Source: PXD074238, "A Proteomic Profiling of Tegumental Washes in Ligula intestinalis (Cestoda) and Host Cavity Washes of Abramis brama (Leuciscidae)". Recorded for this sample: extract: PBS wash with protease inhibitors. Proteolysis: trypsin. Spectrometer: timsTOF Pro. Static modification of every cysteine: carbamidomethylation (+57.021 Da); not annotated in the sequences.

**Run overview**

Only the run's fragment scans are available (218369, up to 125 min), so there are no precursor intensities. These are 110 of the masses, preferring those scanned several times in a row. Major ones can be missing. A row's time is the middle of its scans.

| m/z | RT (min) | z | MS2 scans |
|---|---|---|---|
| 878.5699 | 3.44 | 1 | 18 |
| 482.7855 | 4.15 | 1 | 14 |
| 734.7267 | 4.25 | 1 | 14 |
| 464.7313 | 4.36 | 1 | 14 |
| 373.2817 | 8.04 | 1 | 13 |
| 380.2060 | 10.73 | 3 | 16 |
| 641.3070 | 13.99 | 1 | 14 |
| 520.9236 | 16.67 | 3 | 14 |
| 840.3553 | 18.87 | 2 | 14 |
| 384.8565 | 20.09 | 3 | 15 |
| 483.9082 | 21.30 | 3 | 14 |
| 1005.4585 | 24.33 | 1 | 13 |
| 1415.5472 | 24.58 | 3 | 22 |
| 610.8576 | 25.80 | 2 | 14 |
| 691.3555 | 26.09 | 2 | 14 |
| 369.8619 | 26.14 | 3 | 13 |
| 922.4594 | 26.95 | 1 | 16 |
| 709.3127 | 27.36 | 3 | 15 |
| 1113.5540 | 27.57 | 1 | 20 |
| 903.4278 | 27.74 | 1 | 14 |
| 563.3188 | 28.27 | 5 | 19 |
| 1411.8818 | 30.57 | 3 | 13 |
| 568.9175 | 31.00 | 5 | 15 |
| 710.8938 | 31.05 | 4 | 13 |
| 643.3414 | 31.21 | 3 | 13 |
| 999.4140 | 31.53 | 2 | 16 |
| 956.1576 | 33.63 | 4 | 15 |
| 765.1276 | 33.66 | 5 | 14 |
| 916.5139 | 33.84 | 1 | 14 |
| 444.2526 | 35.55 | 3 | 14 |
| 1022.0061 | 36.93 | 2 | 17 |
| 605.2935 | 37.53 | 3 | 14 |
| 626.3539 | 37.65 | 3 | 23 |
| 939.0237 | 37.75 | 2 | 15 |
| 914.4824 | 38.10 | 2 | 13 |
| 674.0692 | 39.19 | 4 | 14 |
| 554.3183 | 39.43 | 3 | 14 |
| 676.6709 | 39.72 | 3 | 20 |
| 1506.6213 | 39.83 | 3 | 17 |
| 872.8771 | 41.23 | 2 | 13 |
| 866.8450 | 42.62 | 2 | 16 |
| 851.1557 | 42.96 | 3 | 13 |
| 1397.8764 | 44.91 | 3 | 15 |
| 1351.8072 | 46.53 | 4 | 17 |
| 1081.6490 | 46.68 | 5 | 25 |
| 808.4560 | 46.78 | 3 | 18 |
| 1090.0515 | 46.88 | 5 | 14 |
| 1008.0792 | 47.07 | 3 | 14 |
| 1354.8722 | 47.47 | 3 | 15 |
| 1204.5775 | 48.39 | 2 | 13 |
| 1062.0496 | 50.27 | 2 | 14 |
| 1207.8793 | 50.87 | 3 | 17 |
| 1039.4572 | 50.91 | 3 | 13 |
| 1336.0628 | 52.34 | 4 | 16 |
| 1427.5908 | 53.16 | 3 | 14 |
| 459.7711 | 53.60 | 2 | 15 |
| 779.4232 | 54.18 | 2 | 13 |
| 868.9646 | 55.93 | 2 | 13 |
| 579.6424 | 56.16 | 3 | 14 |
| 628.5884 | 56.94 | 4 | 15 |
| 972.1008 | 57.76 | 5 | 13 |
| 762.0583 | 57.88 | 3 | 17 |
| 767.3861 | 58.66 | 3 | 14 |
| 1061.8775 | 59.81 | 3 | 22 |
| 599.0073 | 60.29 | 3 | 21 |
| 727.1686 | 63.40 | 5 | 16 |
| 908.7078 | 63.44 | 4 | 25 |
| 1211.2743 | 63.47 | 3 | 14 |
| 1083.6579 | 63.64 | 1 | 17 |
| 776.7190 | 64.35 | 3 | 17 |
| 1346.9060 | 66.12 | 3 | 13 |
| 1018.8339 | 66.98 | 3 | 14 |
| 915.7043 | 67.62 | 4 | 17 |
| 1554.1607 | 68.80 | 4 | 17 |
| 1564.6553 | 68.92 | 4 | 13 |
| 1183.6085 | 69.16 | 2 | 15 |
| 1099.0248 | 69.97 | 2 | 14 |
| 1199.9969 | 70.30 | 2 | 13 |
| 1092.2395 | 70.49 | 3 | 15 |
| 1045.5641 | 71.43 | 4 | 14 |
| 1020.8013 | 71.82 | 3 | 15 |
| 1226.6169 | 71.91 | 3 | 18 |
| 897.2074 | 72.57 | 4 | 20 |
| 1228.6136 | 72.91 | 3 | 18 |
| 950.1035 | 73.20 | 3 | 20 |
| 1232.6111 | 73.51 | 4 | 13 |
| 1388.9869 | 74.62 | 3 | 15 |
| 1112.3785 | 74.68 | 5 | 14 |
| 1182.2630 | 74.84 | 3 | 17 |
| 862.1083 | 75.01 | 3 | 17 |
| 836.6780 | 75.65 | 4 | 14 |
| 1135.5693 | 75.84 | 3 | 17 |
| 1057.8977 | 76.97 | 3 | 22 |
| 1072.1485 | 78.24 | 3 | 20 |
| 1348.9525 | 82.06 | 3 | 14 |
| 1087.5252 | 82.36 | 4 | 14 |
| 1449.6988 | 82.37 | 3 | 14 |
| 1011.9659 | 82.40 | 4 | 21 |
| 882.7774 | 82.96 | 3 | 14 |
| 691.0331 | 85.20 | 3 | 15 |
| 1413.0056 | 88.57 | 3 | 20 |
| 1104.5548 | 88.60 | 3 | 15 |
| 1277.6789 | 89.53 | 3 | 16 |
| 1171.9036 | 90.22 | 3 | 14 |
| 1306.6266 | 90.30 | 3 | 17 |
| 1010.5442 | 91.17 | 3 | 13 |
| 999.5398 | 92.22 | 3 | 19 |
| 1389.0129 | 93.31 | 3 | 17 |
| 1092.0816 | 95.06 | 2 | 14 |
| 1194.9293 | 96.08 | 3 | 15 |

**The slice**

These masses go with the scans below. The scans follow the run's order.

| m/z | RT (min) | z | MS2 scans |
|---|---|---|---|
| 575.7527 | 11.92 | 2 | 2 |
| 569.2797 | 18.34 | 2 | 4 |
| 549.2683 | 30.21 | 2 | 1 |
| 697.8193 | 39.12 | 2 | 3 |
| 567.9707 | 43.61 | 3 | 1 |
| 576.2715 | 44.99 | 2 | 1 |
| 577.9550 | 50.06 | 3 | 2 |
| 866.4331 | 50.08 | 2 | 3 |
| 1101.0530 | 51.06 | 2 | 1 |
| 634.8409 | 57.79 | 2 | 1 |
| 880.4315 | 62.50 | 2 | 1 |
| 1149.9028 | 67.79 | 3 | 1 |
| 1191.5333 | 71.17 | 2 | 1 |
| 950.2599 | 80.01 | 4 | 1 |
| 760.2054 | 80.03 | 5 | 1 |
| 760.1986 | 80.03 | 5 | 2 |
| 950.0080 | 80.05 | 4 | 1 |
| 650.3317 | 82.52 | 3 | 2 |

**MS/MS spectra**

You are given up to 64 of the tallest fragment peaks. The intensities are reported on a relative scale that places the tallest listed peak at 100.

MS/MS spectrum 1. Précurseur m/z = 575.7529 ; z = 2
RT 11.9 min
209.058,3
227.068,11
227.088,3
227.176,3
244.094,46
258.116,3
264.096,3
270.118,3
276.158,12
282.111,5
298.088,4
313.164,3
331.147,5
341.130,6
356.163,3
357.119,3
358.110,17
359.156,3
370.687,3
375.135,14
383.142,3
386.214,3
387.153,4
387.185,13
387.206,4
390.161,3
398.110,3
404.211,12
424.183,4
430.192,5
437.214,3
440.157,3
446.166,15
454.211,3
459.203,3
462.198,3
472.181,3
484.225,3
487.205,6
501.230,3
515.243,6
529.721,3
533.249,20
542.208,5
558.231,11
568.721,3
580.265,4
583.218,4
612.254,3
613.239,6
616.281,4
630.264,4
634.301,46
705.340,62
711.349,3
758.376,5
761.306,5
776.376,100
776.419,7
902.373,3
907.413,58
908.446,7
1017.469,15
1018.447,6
Likeliest peptide: DQMAATEQEK
Estimated probability: 0.99
Assigned peaks:
y2	276.158
y3	404.211
y4	533.249
y5	634.301
y6	705.340
y7	776.376
y8	907.413
y8^2	454.211
b2	244.094
b3	375.135
b4	446.166
y3-17	387.185
y4-18	515.243
y7-18	758.376
y9-18	1017.469
y9-17	1018.447
b2-17	227.068
b3-18	357.119
b3-17	358.110
int TEQ	359.156
int EQE	387.153
int ATEQ	430.192

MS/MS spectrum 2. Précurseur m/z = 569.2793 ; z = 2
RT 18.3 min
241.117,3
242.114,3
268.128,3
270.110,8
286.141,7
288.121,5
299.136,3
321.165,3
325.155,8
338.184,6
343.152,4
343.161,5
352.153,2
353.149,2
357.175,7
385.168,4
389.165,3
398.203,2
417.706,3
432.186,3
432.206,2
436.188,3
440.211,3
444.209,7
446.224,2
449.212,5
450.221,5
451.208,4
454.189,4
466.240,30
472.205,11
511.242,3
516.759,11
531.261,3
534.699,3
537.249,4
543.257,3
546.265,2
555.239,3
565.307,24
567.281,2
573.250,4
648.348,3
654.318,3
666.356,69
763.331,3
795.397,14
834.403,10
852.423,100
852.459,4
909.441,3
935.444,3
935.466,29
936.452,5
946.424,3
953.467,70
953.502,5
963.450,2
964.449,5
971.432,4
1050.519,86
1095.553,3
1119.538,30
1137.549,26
Likeliest peptide: SPTGETVQYR
Estimated probability: 0.99
Assigned peaks:
y2	338.184
y3	466.240
y4	565.307
y5	666.356
y6	795.397
y6^2	398.203
y7	852.423
y8	953.467
y9	1050.519
b3	286.141
b4	343.161
b5	472.205
b6	573.250
b9	963.450
y3-17	449.212
y5-18	648.348
y7-18	834.403
y7-18^2	417.706
y8-18	935.466
y8-17	936.452
y9-18^2	516.759
b3-18	268.128
b4-18	325.155
b5-18	454.189
b6-18	555.239
b7-18	654.318
b9-17	946.424
a5	444.209
a9	935.444
p	1137.549
int TGE-18	270.110
int TGE	288.121
int TGET	389.165

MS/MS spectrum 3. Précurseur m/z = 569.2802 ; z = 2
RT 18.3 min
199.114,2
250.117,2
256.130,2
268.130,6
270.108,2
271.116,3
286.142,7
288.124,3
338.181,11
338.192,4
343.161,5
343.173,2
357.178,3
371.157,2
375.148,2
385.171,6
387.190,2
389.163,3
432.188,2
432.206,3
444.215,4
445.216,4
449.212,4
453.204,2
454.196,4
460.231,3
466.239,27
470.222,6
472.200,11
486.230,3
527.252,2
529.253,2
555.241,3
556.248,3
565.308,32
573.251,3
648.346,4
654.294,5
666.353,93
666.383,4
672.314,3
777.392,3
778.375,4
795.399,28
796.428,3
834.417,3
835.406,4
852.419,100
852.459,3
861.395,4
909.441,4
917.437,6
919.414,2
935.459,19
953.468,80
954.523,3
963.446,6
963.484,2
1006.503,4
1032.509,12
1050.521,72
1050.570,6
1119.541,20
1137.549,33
The same precursor as scan 2 and at about the same time. The peaks in common include scan 2's y2, y3, y4, y5, y6, y7, y8 and y9.
Likeliest peptide: SPTGETVQYR
Estimated probability: 0.99
Assigned peaks:
y2	338.181
y3	466.239
y4	565.308
y5	666.353
y6	795.399
y7	852.419
y8	953.468
y9	1050.521
b3	286.142
b4	343.161
b5	472.200
b6	573.251
b7	672.314
b9	963.446
y3-17	449.212
y5-18	648.346
y6-18	777.392
y6-17	778.375
y7-18	834.417
y8-18	935.459
y9-18	1032.509
b3-18	268.130
b5-18	454.196
b6-18	555.241
p	1137.549
int PTG	256.130
int PTGE	385.171
int GETV	387.190
int TGET	389.163

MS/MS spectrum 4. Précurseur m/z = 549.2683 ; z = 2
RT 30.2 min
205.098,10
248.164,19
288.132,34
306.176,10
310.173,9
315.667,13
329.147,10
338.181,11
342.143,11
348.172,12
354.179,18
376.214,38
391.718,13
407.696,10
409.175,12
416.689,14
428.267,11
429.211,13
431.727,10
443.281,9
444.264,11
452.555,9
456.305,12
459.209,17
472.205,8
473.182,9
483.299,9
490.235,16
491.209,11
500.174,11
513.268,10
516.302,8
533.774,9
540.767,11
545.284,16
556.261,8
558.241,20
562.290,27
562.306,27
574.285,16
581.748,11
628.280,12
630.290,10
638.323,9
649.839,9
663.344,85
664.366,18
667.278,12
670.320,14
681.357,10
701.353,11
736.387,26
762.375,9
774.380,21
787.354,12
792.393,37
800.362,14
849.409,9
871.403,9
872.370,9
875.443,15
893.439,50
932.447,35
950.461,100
Likeliest peptide: not identified

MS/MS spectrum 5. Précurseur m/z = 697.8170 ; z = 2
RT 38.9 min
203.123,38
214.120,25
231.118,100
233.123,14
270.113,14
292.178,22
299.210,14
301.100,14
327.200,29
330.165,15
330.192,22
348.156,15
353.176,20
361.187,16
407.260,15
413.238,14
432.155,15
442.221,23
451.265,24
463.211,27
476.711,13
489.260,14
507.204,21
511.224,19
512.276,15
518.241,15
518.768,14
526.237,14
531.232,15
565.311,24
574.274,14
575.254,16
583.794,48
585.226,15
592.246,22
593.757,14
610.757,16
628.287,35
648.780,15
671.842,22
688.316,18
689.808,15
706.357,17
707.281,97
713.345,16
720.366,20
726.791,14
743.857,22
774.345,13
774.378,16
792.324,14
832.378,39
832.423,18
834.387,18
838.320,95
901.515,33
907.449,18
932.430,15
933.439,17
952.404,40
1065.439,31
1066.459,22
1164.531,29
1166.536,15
Likeliest peptide: VMVNLMDESGN(+0.98)GK
Estimated probability: 0.90
Assigned peaks:
y5	463.211
y6	592.246
y7	707.281
y8	838.320
y10	1065.439
y11	1164.531
b2	231.118
b8	932.430
a2	203.123
int VNL	327.200
b8+i	933.439

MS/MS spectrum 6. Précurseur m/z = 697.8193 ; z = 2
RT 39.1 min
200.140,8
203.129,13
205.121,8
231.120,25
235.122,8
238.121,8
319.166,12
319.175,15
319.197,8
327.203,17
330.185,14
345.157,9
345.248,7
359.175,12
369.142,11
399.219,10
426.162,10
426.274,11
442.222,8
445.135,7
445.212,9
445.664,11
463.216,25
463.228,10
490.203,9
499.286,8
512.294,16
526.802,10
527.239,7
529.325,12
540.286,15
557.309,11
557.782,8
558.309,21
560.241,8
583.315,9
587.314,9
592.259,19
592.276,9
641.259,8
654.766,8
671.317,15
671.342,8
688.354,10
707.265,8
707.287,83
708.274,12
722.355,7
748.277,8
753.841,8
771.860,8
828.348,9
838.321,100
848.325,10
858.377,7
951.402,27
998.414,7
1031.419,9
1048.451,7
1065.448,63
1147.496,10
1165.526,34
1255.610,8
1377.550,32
Same precursor as scan 5 and at about the same time. Shared peaks include scan 5's b2, y5, y6, y7, y8 and y10.
Likeliest peptide: VMVNLMDESGN(+0.98)GK
Estimated probability: 0.85
Assigned peaks:
y3	319.166
y5	463.216
y6	592.259
y7	707.287
y8	838.321
y9	951.402
y10	1065.448
b2	231.120
b3	330.185
b5	557.309
b6	688.354
y5-18	445.212
y11-17	1147.496
b5-17	540.286
b6-17	671.317
int VNL	327.203
int MVN	345.157
int NLM	359.175

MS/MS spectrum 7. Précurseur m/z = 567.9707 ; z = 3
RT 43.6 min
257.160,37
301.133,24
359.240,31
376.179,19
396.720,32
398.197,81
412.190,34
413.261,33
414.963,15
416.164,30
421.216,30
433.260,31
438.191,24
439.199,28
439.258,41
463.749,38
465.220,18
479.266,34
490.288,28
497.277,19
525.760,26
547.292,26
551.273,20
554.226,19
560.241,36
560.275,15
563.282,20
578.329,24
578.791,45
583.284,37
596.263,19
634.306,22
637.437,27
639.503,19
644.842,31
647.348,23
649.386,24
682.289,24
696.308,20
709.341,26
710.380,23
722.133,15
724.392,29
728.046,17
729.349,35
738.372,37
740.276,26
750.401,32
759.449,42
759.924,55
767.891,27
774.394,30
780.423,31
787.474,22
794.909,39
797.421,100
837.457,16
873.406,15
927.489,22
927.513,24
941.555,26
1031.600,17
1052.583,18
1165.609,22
Likeliest peptide: IYHHTGPVSGFFALR
Estimated probability: 0.90
Assigned peaks:
y3	359.240
y7	797.421
y9^2	497.277
y12^2	644.842
y14^2	794.909
b4	551.273
b6	709.341
b5-18	634.306

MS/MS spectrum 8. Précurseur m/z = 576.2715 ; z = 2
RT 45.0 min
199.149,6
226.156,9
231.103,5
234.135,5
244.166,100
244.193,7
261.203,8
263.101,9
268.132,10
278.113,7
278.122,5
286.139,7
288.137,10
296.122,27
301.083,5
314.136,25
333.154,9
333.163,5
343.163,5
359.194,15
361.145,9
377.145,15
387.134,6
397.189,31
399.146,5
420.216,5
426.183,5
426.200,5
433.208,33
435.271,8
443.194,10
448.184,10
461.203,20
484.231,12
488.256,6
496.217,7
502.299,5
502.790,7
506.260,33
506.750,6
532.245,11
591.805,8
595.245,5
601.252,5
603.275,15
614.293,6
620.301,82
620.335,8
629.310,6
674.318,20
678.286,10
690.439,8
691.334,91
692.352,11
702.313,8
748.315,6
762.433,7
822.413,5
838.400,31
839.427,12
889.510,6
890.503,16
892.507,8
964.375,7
Likeliest peptide: (-17.03)-QTTFANFDPK
Estimated probability: 0.99
Assigned peaks:
y2	244.166
y3	359.194
y4	506.260
y5	620.301
y6	691.334
y7	838.400
b3	314.136
b4	461.203
b5	532.245
y2-18	226.156
y4-18	488.256
y5-17	603.275
y6-17	674.318
b3-18	296.122
b4-18	443.194
a3	286.139
a4	433.208
int FD	263.101
int FAN	333.154
int NFD	377.145
int ANFD	448.184

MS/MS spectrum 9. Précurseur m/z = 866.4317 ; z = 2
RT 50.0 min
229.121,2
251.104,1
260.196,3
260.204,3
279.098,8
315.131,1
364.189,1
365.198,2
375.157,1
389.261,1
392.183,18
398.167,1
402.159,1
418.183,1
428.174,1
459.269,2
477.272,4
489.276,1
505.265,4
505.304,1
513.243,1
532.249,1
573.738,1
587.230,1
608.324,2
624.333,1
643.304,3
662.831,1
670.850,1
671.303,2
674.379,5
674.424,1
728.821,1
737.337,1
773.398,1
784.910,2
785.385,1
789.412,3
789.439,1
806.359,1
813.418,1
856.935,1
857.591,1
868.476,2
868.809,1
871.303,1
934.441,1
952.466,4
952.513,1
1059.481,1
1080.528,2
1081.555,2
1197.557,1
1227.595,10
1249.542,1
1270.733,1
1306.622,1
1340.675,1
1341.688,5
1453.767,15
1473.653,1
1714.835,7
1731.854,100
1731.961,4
Likeliest peptide: YDLLFQYDREELK
Estimated probability: 0.99
Assigned peaks:
y2	260.196
y5	674.379
y6	789.412
y7	952.466
y8	1080.528
y9	1227.595
y10	1340.675
y10^2	670.850
y11	1453.767
y12^2	784.910
b2	279.098
b3	392.183
b4	505.265
y8-17^2	532.249
b9-17	1197.557
a2	251.104
a3	364.189
a4	477.272
p	1731.854

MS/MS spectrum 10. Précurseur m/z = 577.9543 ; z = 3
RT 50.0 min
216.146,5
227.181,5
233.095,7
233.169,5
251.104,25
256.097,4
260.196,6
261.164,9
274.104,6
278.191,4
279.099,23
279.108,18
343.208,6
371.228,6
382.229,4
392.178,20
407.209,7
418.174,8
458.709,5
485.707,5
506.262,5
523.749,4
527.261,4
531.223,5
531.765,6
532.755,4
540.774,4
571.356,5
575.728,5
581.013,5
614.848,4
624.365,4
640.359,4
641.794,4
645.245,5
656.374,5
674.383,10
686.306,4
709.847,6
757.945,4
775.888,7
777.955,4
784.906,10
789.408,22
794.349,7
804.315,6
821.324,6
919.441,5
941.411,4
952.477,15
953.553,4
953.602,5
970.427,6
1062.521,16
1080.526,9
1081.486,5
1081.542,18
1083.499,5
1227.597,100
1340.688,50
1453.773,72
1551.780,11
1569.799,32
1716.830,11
The same neutral mass as scan 9, in a different charge state and at about the same time. Shared peaks include scan 9's y5, y6, y7, y8, y9, y10, y11 and y12^2.
Likeliest peptide: YDLLFQYDREELK
Estimated probability: 0.99
Assigned peaks:
y2	260.196
y5	674.383
y6	789.408
y7	952.477
y8	1080.526
y8^2	540.774
y9	1227.597
y10	1340.688
y11	1453.773
y12^2	784.906
b2	279.099
b3	392.178
y3-18	371.228
y5-18	656.374
y8-18	1062.521
y8-18^2	531.765
y12-17	1551.780
y12-18^2	775.888
a2	251.104

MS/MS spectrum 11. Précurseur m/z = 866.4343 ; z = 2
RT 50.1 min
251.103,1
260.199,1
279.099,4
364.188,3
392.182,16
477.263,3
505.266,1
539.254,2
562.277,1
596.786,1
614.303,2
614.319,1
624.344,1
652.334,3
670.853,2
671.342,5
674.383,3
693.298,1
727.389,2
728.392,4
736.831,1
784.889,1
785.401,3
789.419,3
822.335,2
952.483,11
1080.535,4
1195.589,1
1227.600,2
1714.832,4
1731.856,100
Same precursor as scan 9 and at about the same time. Recurring here: that scan's b4, y2, y5, y6, y7, y8, y9 and y10^2.
Likeliest peptide: YDLLFQYDREELK
Estimated probability: 0.99
Assigned peaks:
y2	260.199
y5	674.383
y6	789.419
y7	952.483
y8	1080.535
y9	1227.600
y9^2	614.303
y10^2	670.853
y11^2	727.389
b2	279.099
b3	392.182
b4	505.266
b5	652.334
b11^2	736.831
a2	251.103
a3	364.188
a5	624.344
p	1731.856

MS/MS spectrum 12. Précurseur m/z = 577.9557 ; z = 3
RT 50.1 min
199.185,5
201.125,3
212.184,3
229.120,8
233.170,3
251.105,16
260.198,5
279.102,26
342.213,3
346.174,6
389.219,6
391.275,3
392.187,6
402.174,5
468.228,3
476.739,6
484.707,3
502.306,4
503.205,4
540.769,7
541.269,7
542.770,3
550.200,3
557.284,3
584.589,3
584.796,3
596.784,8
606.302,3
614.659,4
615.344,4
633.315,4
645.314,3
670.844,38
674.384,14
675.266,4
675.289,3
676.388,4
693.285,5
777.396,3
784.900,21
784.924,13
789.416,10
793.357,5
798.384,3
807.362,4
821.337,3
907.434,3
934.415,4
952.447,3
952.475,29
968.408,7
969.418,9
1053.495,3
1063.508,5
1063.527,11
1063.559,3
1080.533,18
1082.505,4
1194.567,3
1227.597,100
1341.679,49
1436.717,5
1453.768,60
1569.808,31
The same neutral mass as scan 9, in a different charge state and at about the same time. Recurring here: scan 9's y5, y6, y7, y8, y9, y10^2, y11 and y12^2.
Likeliest peptide: YDLLFQYDREELK
Estimated probability: 0.99
Assigned peaks:
y2	260.198
y5	674.384
y6	789.416
y7	952.475
y7^2	476.739
y8	1080.533
y8^2	540.769
y9	1227.597
y10^2	670.844
y11	1453.768
y12^2	784.900
b2	279.102
b3	392.187
y7-17^2	468.228
y8-17	1063.508
y11-17	1436.717
a2	251.105
int DL-28	201.125
int DL	229.120
int LFQ	389.219
int LLFQ	502.306
y8^2+i	541.269

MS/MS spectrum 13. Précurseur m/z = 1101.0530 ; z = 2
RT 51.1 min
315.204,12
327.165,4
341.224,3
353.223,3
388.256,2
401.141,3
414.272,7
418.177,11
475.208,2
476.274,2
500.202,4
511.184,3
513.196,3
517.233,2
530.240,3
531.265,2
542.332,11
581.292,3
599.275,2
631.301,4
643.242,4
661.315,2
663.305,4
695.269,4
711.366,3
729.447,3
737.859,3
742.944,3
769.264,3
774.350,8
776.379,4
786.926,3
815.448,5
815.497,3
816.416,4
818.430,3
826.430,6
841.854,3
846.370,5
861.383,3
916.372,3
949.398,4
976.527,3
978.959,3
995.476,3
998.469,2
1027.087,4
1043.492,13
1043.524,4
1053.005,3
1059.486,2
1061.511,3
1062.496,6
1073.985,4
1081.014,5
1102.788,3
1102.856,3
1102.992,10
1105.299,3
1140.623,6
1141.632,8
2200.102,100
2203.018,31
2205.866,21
Likeliest peptide: LGCSLDQSSIPDISSVQVPAK
Estimated probability: 0.90
Assigned peaks:
y3	315.204
y4	414.272
y5	542.332
y11	1140.623
b4	418.177
b5	531.265
b7	774.350
b8	861.383
b10	1061.511
b10-18	1043.492
y11+i	1141.632

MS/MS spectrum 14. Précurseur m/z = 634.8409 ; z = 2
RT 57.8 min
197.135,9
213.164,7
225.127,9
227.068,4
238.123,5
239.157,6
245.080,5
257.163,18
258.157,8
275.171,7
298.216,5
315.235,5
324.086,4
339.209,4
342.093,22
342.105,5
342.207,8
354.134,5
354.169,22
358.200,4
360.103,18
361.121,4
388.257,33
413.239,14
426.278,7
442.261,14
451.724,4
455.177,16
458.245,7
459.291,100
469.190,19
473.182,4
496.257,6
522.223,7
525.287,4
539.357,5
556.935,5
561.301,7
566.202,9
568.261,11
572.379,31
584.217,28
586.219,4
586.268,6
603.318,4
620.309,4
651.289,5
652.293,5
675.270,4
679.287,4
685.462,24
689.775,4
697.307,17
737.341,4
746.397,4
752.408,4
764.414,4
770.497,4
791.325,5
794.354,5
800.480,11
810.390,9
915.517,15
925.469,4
Likeliest peptide: (-17.03)-QLEDDLLALQK
Estimated probability: 0.99
Assigned peaks:
y2	275.171
y3	388.257
y4	459.291
y5	572.379
y6	685.462
y7	800.480
y8	915.517
b2	225.127
b3	354.169
b4	469.190
b5	584.217
b6	697.307
b7	810.390
y2-18	257.163
y4-17	442.261
b5-18	566.202
b6-18	679.287
int ED-18	227.068
int ED	245.080
int LLA	298.216
int EDD-18	342.093
int EDD	360.103
int DLLA	413.239

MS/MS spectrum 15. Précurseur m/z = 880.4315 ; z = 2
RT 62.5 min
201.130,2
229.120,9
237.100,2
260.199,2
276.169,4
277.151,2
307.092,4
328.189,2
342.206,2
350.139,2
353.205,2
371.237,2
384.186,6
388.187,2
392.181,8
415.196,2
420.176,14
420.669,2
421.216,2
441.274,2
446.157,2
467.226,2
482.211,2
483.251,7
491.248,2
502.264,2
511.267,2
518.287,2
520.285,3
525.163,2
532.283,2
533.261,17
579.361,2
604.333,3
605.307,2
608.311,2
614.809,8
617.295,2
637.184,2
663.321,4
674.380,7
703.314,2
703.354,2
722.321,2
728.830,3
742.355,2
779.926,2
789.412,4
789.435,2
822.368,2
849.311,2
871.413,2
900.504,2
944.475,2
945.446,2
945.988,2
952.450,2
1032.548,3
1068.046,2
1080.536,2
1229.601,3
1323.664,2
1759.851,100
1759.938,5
Relative to scan 11, the neutral mass is about 27.99 Da heavier. The peaks in common include that scan's y2, y5, y6 and y8. Shifted by that mass: scan 11's b2 to 307.092, b3 to 420.176, b4 to 533.261.
Likeliest peptide: (+27.99)-YDLLFQYDREELK
Estimated probability: 0.90
Assigned peaks:
y2	260.199
y4	518.287
y5	674.380
y6	789.412
y8	1080.536
b2	307.092
b3	420.176
b4	533.261
y9-18^2	605.307
y10-17	1323.664
a3	392.181
p-18^2	871.413
p	1759.851
int REE	415.196

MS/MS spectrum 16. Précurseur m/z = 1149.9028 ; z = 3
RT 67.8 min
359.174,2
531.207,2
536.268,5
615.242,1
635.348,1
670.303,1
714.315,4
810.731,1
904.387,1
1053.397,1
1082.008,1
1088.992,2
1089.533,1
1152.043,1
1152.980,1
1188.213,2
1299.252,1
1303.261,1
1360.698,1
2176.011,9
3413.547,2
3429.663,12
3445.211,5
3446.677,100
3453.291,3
Likeliest peptide: QFGANNVLTNLVPNLHEVDTDEAFSSVPYEK
Estimated probability: 0.60
Assigned peaks:
y4	536.268
y5	635.348
y19^2	1088.992
b6-17	615.242
b7-17	714.315

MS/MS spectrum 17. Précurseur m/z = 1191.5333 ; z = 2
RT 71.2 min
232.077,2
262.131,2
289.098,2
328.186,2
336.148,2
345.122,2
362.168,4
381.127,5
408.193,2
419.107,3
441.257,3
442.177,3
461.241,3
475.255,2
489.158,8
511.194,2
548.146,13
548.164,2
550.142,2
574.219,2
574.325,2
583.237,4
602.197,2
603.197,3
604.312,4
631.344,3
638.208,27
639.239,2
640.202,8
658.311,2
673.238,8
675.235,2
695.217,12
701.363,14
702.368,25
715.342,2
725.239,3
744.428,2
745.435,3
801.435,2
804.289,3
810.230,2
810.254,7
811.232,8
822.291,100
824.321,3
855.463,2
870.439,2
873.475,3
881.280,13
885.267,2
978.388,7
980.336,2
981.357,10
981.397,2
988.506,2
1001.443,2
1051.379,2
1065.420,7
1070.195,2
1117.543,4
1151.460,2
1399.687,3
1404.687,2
Likeliest peptide: FVDVLGLEDESLSGVPSPCCAM
Estimated probability: 0.99
Assigned peaks:
y3	381.127
y5	638.208
y6	725.239
y7	822.291
y9	978.388
y10	1065.420
b3	362.168
b4	461.241
b5	574.325
b6	631.344
b7	744.428
b8	873.475
b9	988.506
b10	1117.543
b13	1404.687
y7-18	804.289
b8-18	855.463
int CA	232.077
int DVL	328.186
int SPC	345.122
int PSPC	442.177
int PCCA	489.158

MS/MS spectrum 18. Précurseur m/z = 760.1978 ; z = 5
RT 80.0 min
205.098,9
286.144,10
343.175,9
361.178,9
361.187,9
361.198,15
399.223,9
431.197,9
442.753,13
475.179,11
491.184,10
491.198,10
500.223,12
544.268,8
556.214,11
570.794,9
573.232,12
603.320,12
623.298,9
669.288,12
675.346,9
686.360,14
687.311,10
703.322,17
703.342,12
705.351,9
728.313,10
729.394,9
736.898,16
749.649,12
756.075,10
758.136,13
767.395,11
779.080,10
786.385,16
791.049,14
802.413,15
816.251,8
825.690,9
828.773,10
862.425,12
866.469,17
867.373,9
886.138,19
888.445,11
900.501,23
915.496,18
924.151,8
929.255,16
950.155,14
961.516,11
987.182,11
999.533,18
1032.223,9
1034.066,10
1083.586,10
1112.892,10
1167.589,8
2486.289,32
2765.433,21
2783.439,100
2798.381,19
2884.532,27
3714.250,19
Likeliest peptide: VINDNFVIVEGLMSTVHAITATQKTVDGPSGKLWR
Estimated probability: 0.90
Assigned peaks:
y2	361.198
y8	900.501
y21^3	756.075
y23^3	828.773
y24^3	866.469
y26	2783.439
y27^3	961.516
y29^3	1032.223
b6	703.342
b7	802.413
b8	915.496
y6-17	729.394
b26-17	2765.433
a6	675.346
int NFV	361.187
int IVEG	399.223
int EGLM	431.197

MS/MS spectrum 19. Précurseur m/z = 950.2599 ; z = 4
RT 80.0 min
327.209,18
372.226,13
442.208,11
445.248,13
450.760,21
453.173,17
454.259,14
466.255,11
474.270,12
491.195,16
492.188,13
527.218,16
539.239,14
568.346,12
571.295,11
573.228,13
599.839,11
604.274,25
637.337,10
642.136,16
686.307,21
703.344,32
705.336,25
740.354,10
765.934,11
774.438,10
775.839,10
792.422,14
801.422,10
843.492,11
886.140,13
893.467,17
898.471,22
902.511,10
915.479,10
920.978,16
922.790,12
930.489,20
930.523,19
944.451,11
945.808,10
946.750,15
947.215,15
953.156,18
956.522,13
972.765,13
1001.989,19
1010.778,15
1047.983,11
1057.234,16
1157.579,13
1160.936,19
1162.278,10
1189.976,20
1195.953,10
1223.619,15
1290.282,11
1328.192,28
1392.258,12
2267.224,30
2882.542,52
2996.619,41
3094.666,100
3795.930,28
Likeliest peptide: VINDNFVIVEGLMSTVHAITATQKTVDGPSGKLWR picked at isotope +1
Estimated probability: 0.55
Assigned peaks:
y7	843.492
y8^2	450.760
y26^2	1392.258
y27	2882.542
y29	3094.666
b3	327.209
b6	703.344
y18-17^2	956.522
b5-17	539.239
b6-17	686.307
b8-17	898.471
int NDNF	491.195

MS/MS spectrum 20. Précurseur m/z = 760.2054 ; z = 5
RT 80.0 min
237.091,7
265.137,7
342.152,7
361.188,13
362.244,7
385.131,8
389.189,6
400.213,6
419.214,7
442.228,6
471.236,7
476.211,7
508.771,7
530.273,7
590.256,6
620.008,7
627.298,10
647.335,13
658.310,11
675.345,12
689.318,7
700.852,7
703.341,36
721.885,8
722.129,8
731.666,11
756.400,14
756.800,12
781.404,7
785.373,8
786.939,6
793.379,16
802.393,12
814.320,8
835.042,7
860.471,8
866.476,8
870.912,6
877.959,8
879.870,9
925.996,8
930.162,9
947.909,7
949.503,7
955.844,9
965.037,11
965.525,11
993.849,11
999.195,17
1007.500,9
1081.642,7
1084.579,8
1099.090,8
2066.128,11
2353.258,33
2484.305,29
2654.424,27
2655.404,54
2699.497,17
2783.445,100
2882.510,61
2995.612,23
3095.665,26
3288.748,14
The same precursor as scan 18 and at about the same time. Shared peaks include scan 18's b6, y24^3 and y26.
Likeliest peptide: VINDNFVIVEGLMSTVHAITATQKTVDGPSGKLWR
Estimated probability: 0.90
Assigned peaks:
y14^2	786.939
y17^3	620.008
y18^2	965.037
y19	2066.128
y22	2353.258
y23	2484.305
y24^3	866.476
y25	2654.424
y26	2783.445
y27	2882.510
y28	2995.612
y28^3	999.195
b4	442.228
b6	703.341
b7-17	785.373
a6	675.345
p-17^5	756.800
int NFV	361.188
int DNFV	476.211

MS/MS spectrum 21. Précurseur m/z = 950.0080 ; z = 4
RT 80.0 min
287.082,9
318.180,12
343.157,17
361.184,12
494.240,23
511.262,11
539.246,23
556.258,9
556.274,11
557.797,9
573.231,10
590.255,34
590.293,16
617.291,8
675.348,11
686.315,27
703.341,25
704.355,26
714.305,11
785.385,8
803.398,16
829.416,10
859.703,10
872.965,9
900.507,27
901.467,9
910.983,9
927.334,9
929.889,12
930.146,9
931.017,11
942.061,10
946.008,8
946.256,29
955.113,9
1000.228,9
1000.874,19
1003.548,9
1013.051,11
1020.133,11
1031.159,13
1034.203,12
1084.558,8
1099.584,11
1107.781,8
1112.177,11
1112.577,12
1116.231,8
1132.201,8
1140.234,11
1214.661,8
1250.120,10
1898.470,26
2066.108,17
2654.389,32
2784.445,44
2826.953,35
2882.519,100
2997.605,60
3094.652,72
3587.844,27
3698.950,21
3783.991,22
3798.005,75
Same neutral mass as scan 20, in a different charge state and at about the same time. Recurring here: that scan's b6, y19, y25 and y27.
Likeliest peptide: VINDNFVIVEGLMSTVHAITATQKTVDGPSGKLWR
Estimated probability: 0.60
Assigned peaks:
y8	900.507
y10^2	557.797
y16^2	872.965
y19	2066.108
y25	2654.389
y27	2882.519
y29	3094.652
b5	556.274
b6	703.341
b5-17	539.246
b6-17	686.315
b7-17	785.385
a6	675.348
int IND	343.157
int NFV	361.184

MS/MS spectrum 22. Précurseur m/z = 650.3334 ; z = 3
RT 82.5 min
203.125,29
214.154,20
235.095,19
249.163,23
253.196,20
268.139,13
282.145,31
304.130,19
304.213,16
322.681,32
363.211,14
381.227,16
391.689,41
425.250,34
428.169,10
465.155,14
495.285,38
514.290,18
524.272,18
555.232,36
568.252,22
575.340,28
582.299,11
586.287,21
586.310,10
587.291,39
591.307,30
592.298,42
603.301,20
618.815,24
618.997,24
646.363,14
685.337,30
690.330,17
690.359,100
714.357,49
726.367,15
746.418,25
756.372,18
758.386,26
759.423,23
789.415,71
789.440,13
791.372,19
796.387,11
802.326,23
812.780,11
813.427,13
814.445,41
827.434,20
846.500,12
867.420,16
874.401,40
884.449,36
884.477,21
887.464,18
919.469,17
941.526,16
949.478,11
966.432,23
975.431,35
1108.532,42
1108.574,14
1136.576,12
Likeliest peptide: (-17.03)-QRPPDLVEFAVQYFTR
Estimated probability: 0.99
Assigned peaks:
y4	586.287
y5	714.357
y6	813.427
y7	884.449
y15^2	919.469
b2	268.139
b6	690.359
b7	789.415
b10	1136.576
y6-17	796.387
y7-17	867.420
b9-18^2	524.272
a10	1108.574

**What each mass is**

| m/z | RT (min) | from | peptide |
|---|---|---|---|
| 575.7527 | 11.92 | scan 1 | DQMAATEQEK |
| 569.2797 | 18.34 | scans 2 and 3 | SPTGETVQYR |
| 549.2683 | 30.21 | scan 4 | not assigned |
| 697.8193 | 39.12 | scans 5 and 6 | VMVNLMDESGN(+0.98)GK |
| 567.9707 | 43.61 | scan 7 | IYHHTGPVSGFFALR |
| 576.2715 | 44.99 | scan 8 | (-17.03)-QTTFANFDPK |
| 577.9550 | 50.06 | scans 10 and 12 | YDLLFQYDREELK |
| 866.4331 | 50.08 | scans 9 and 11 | YDLLFQYDREELK |
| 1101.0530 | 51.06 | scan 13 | LGCSLDQSSIPDISSVQVPAK |
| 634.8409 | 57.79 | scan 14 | (-17.03)-QLEDDLLALQK |
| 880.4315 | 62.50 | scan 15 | (+27.99)-YDLLFQYDREELK |
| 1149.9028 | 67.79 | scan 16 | QFGANNVLTNLVPNLHEVDTDEAFSSVPYEK (uncertain) |
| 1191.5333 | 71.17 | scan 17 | FVDVLGLEDESLSGVPSPCCAM |
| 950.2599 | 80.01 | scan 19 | VINDNFVIVEGLMSTVHAITATQKTVDGPSGKLWR picked at isotope +1 (uncertain) |
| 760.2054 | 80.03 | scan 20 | VINDNFVIVEGLMSTVHAITATQKTVDGPSGKLWR |
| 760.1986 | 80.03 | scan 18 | VINDNFVIVEGLMSTVHAITATQKTVDGPSGKLWR |
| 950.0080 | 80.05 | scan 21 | VINDNFVIVEGLMSTVHAITATQKTVDGPSGKLWR (uncertain) |
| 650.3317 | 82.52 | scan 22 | (-17.03)-QRPPDLVEFAVQYFTR |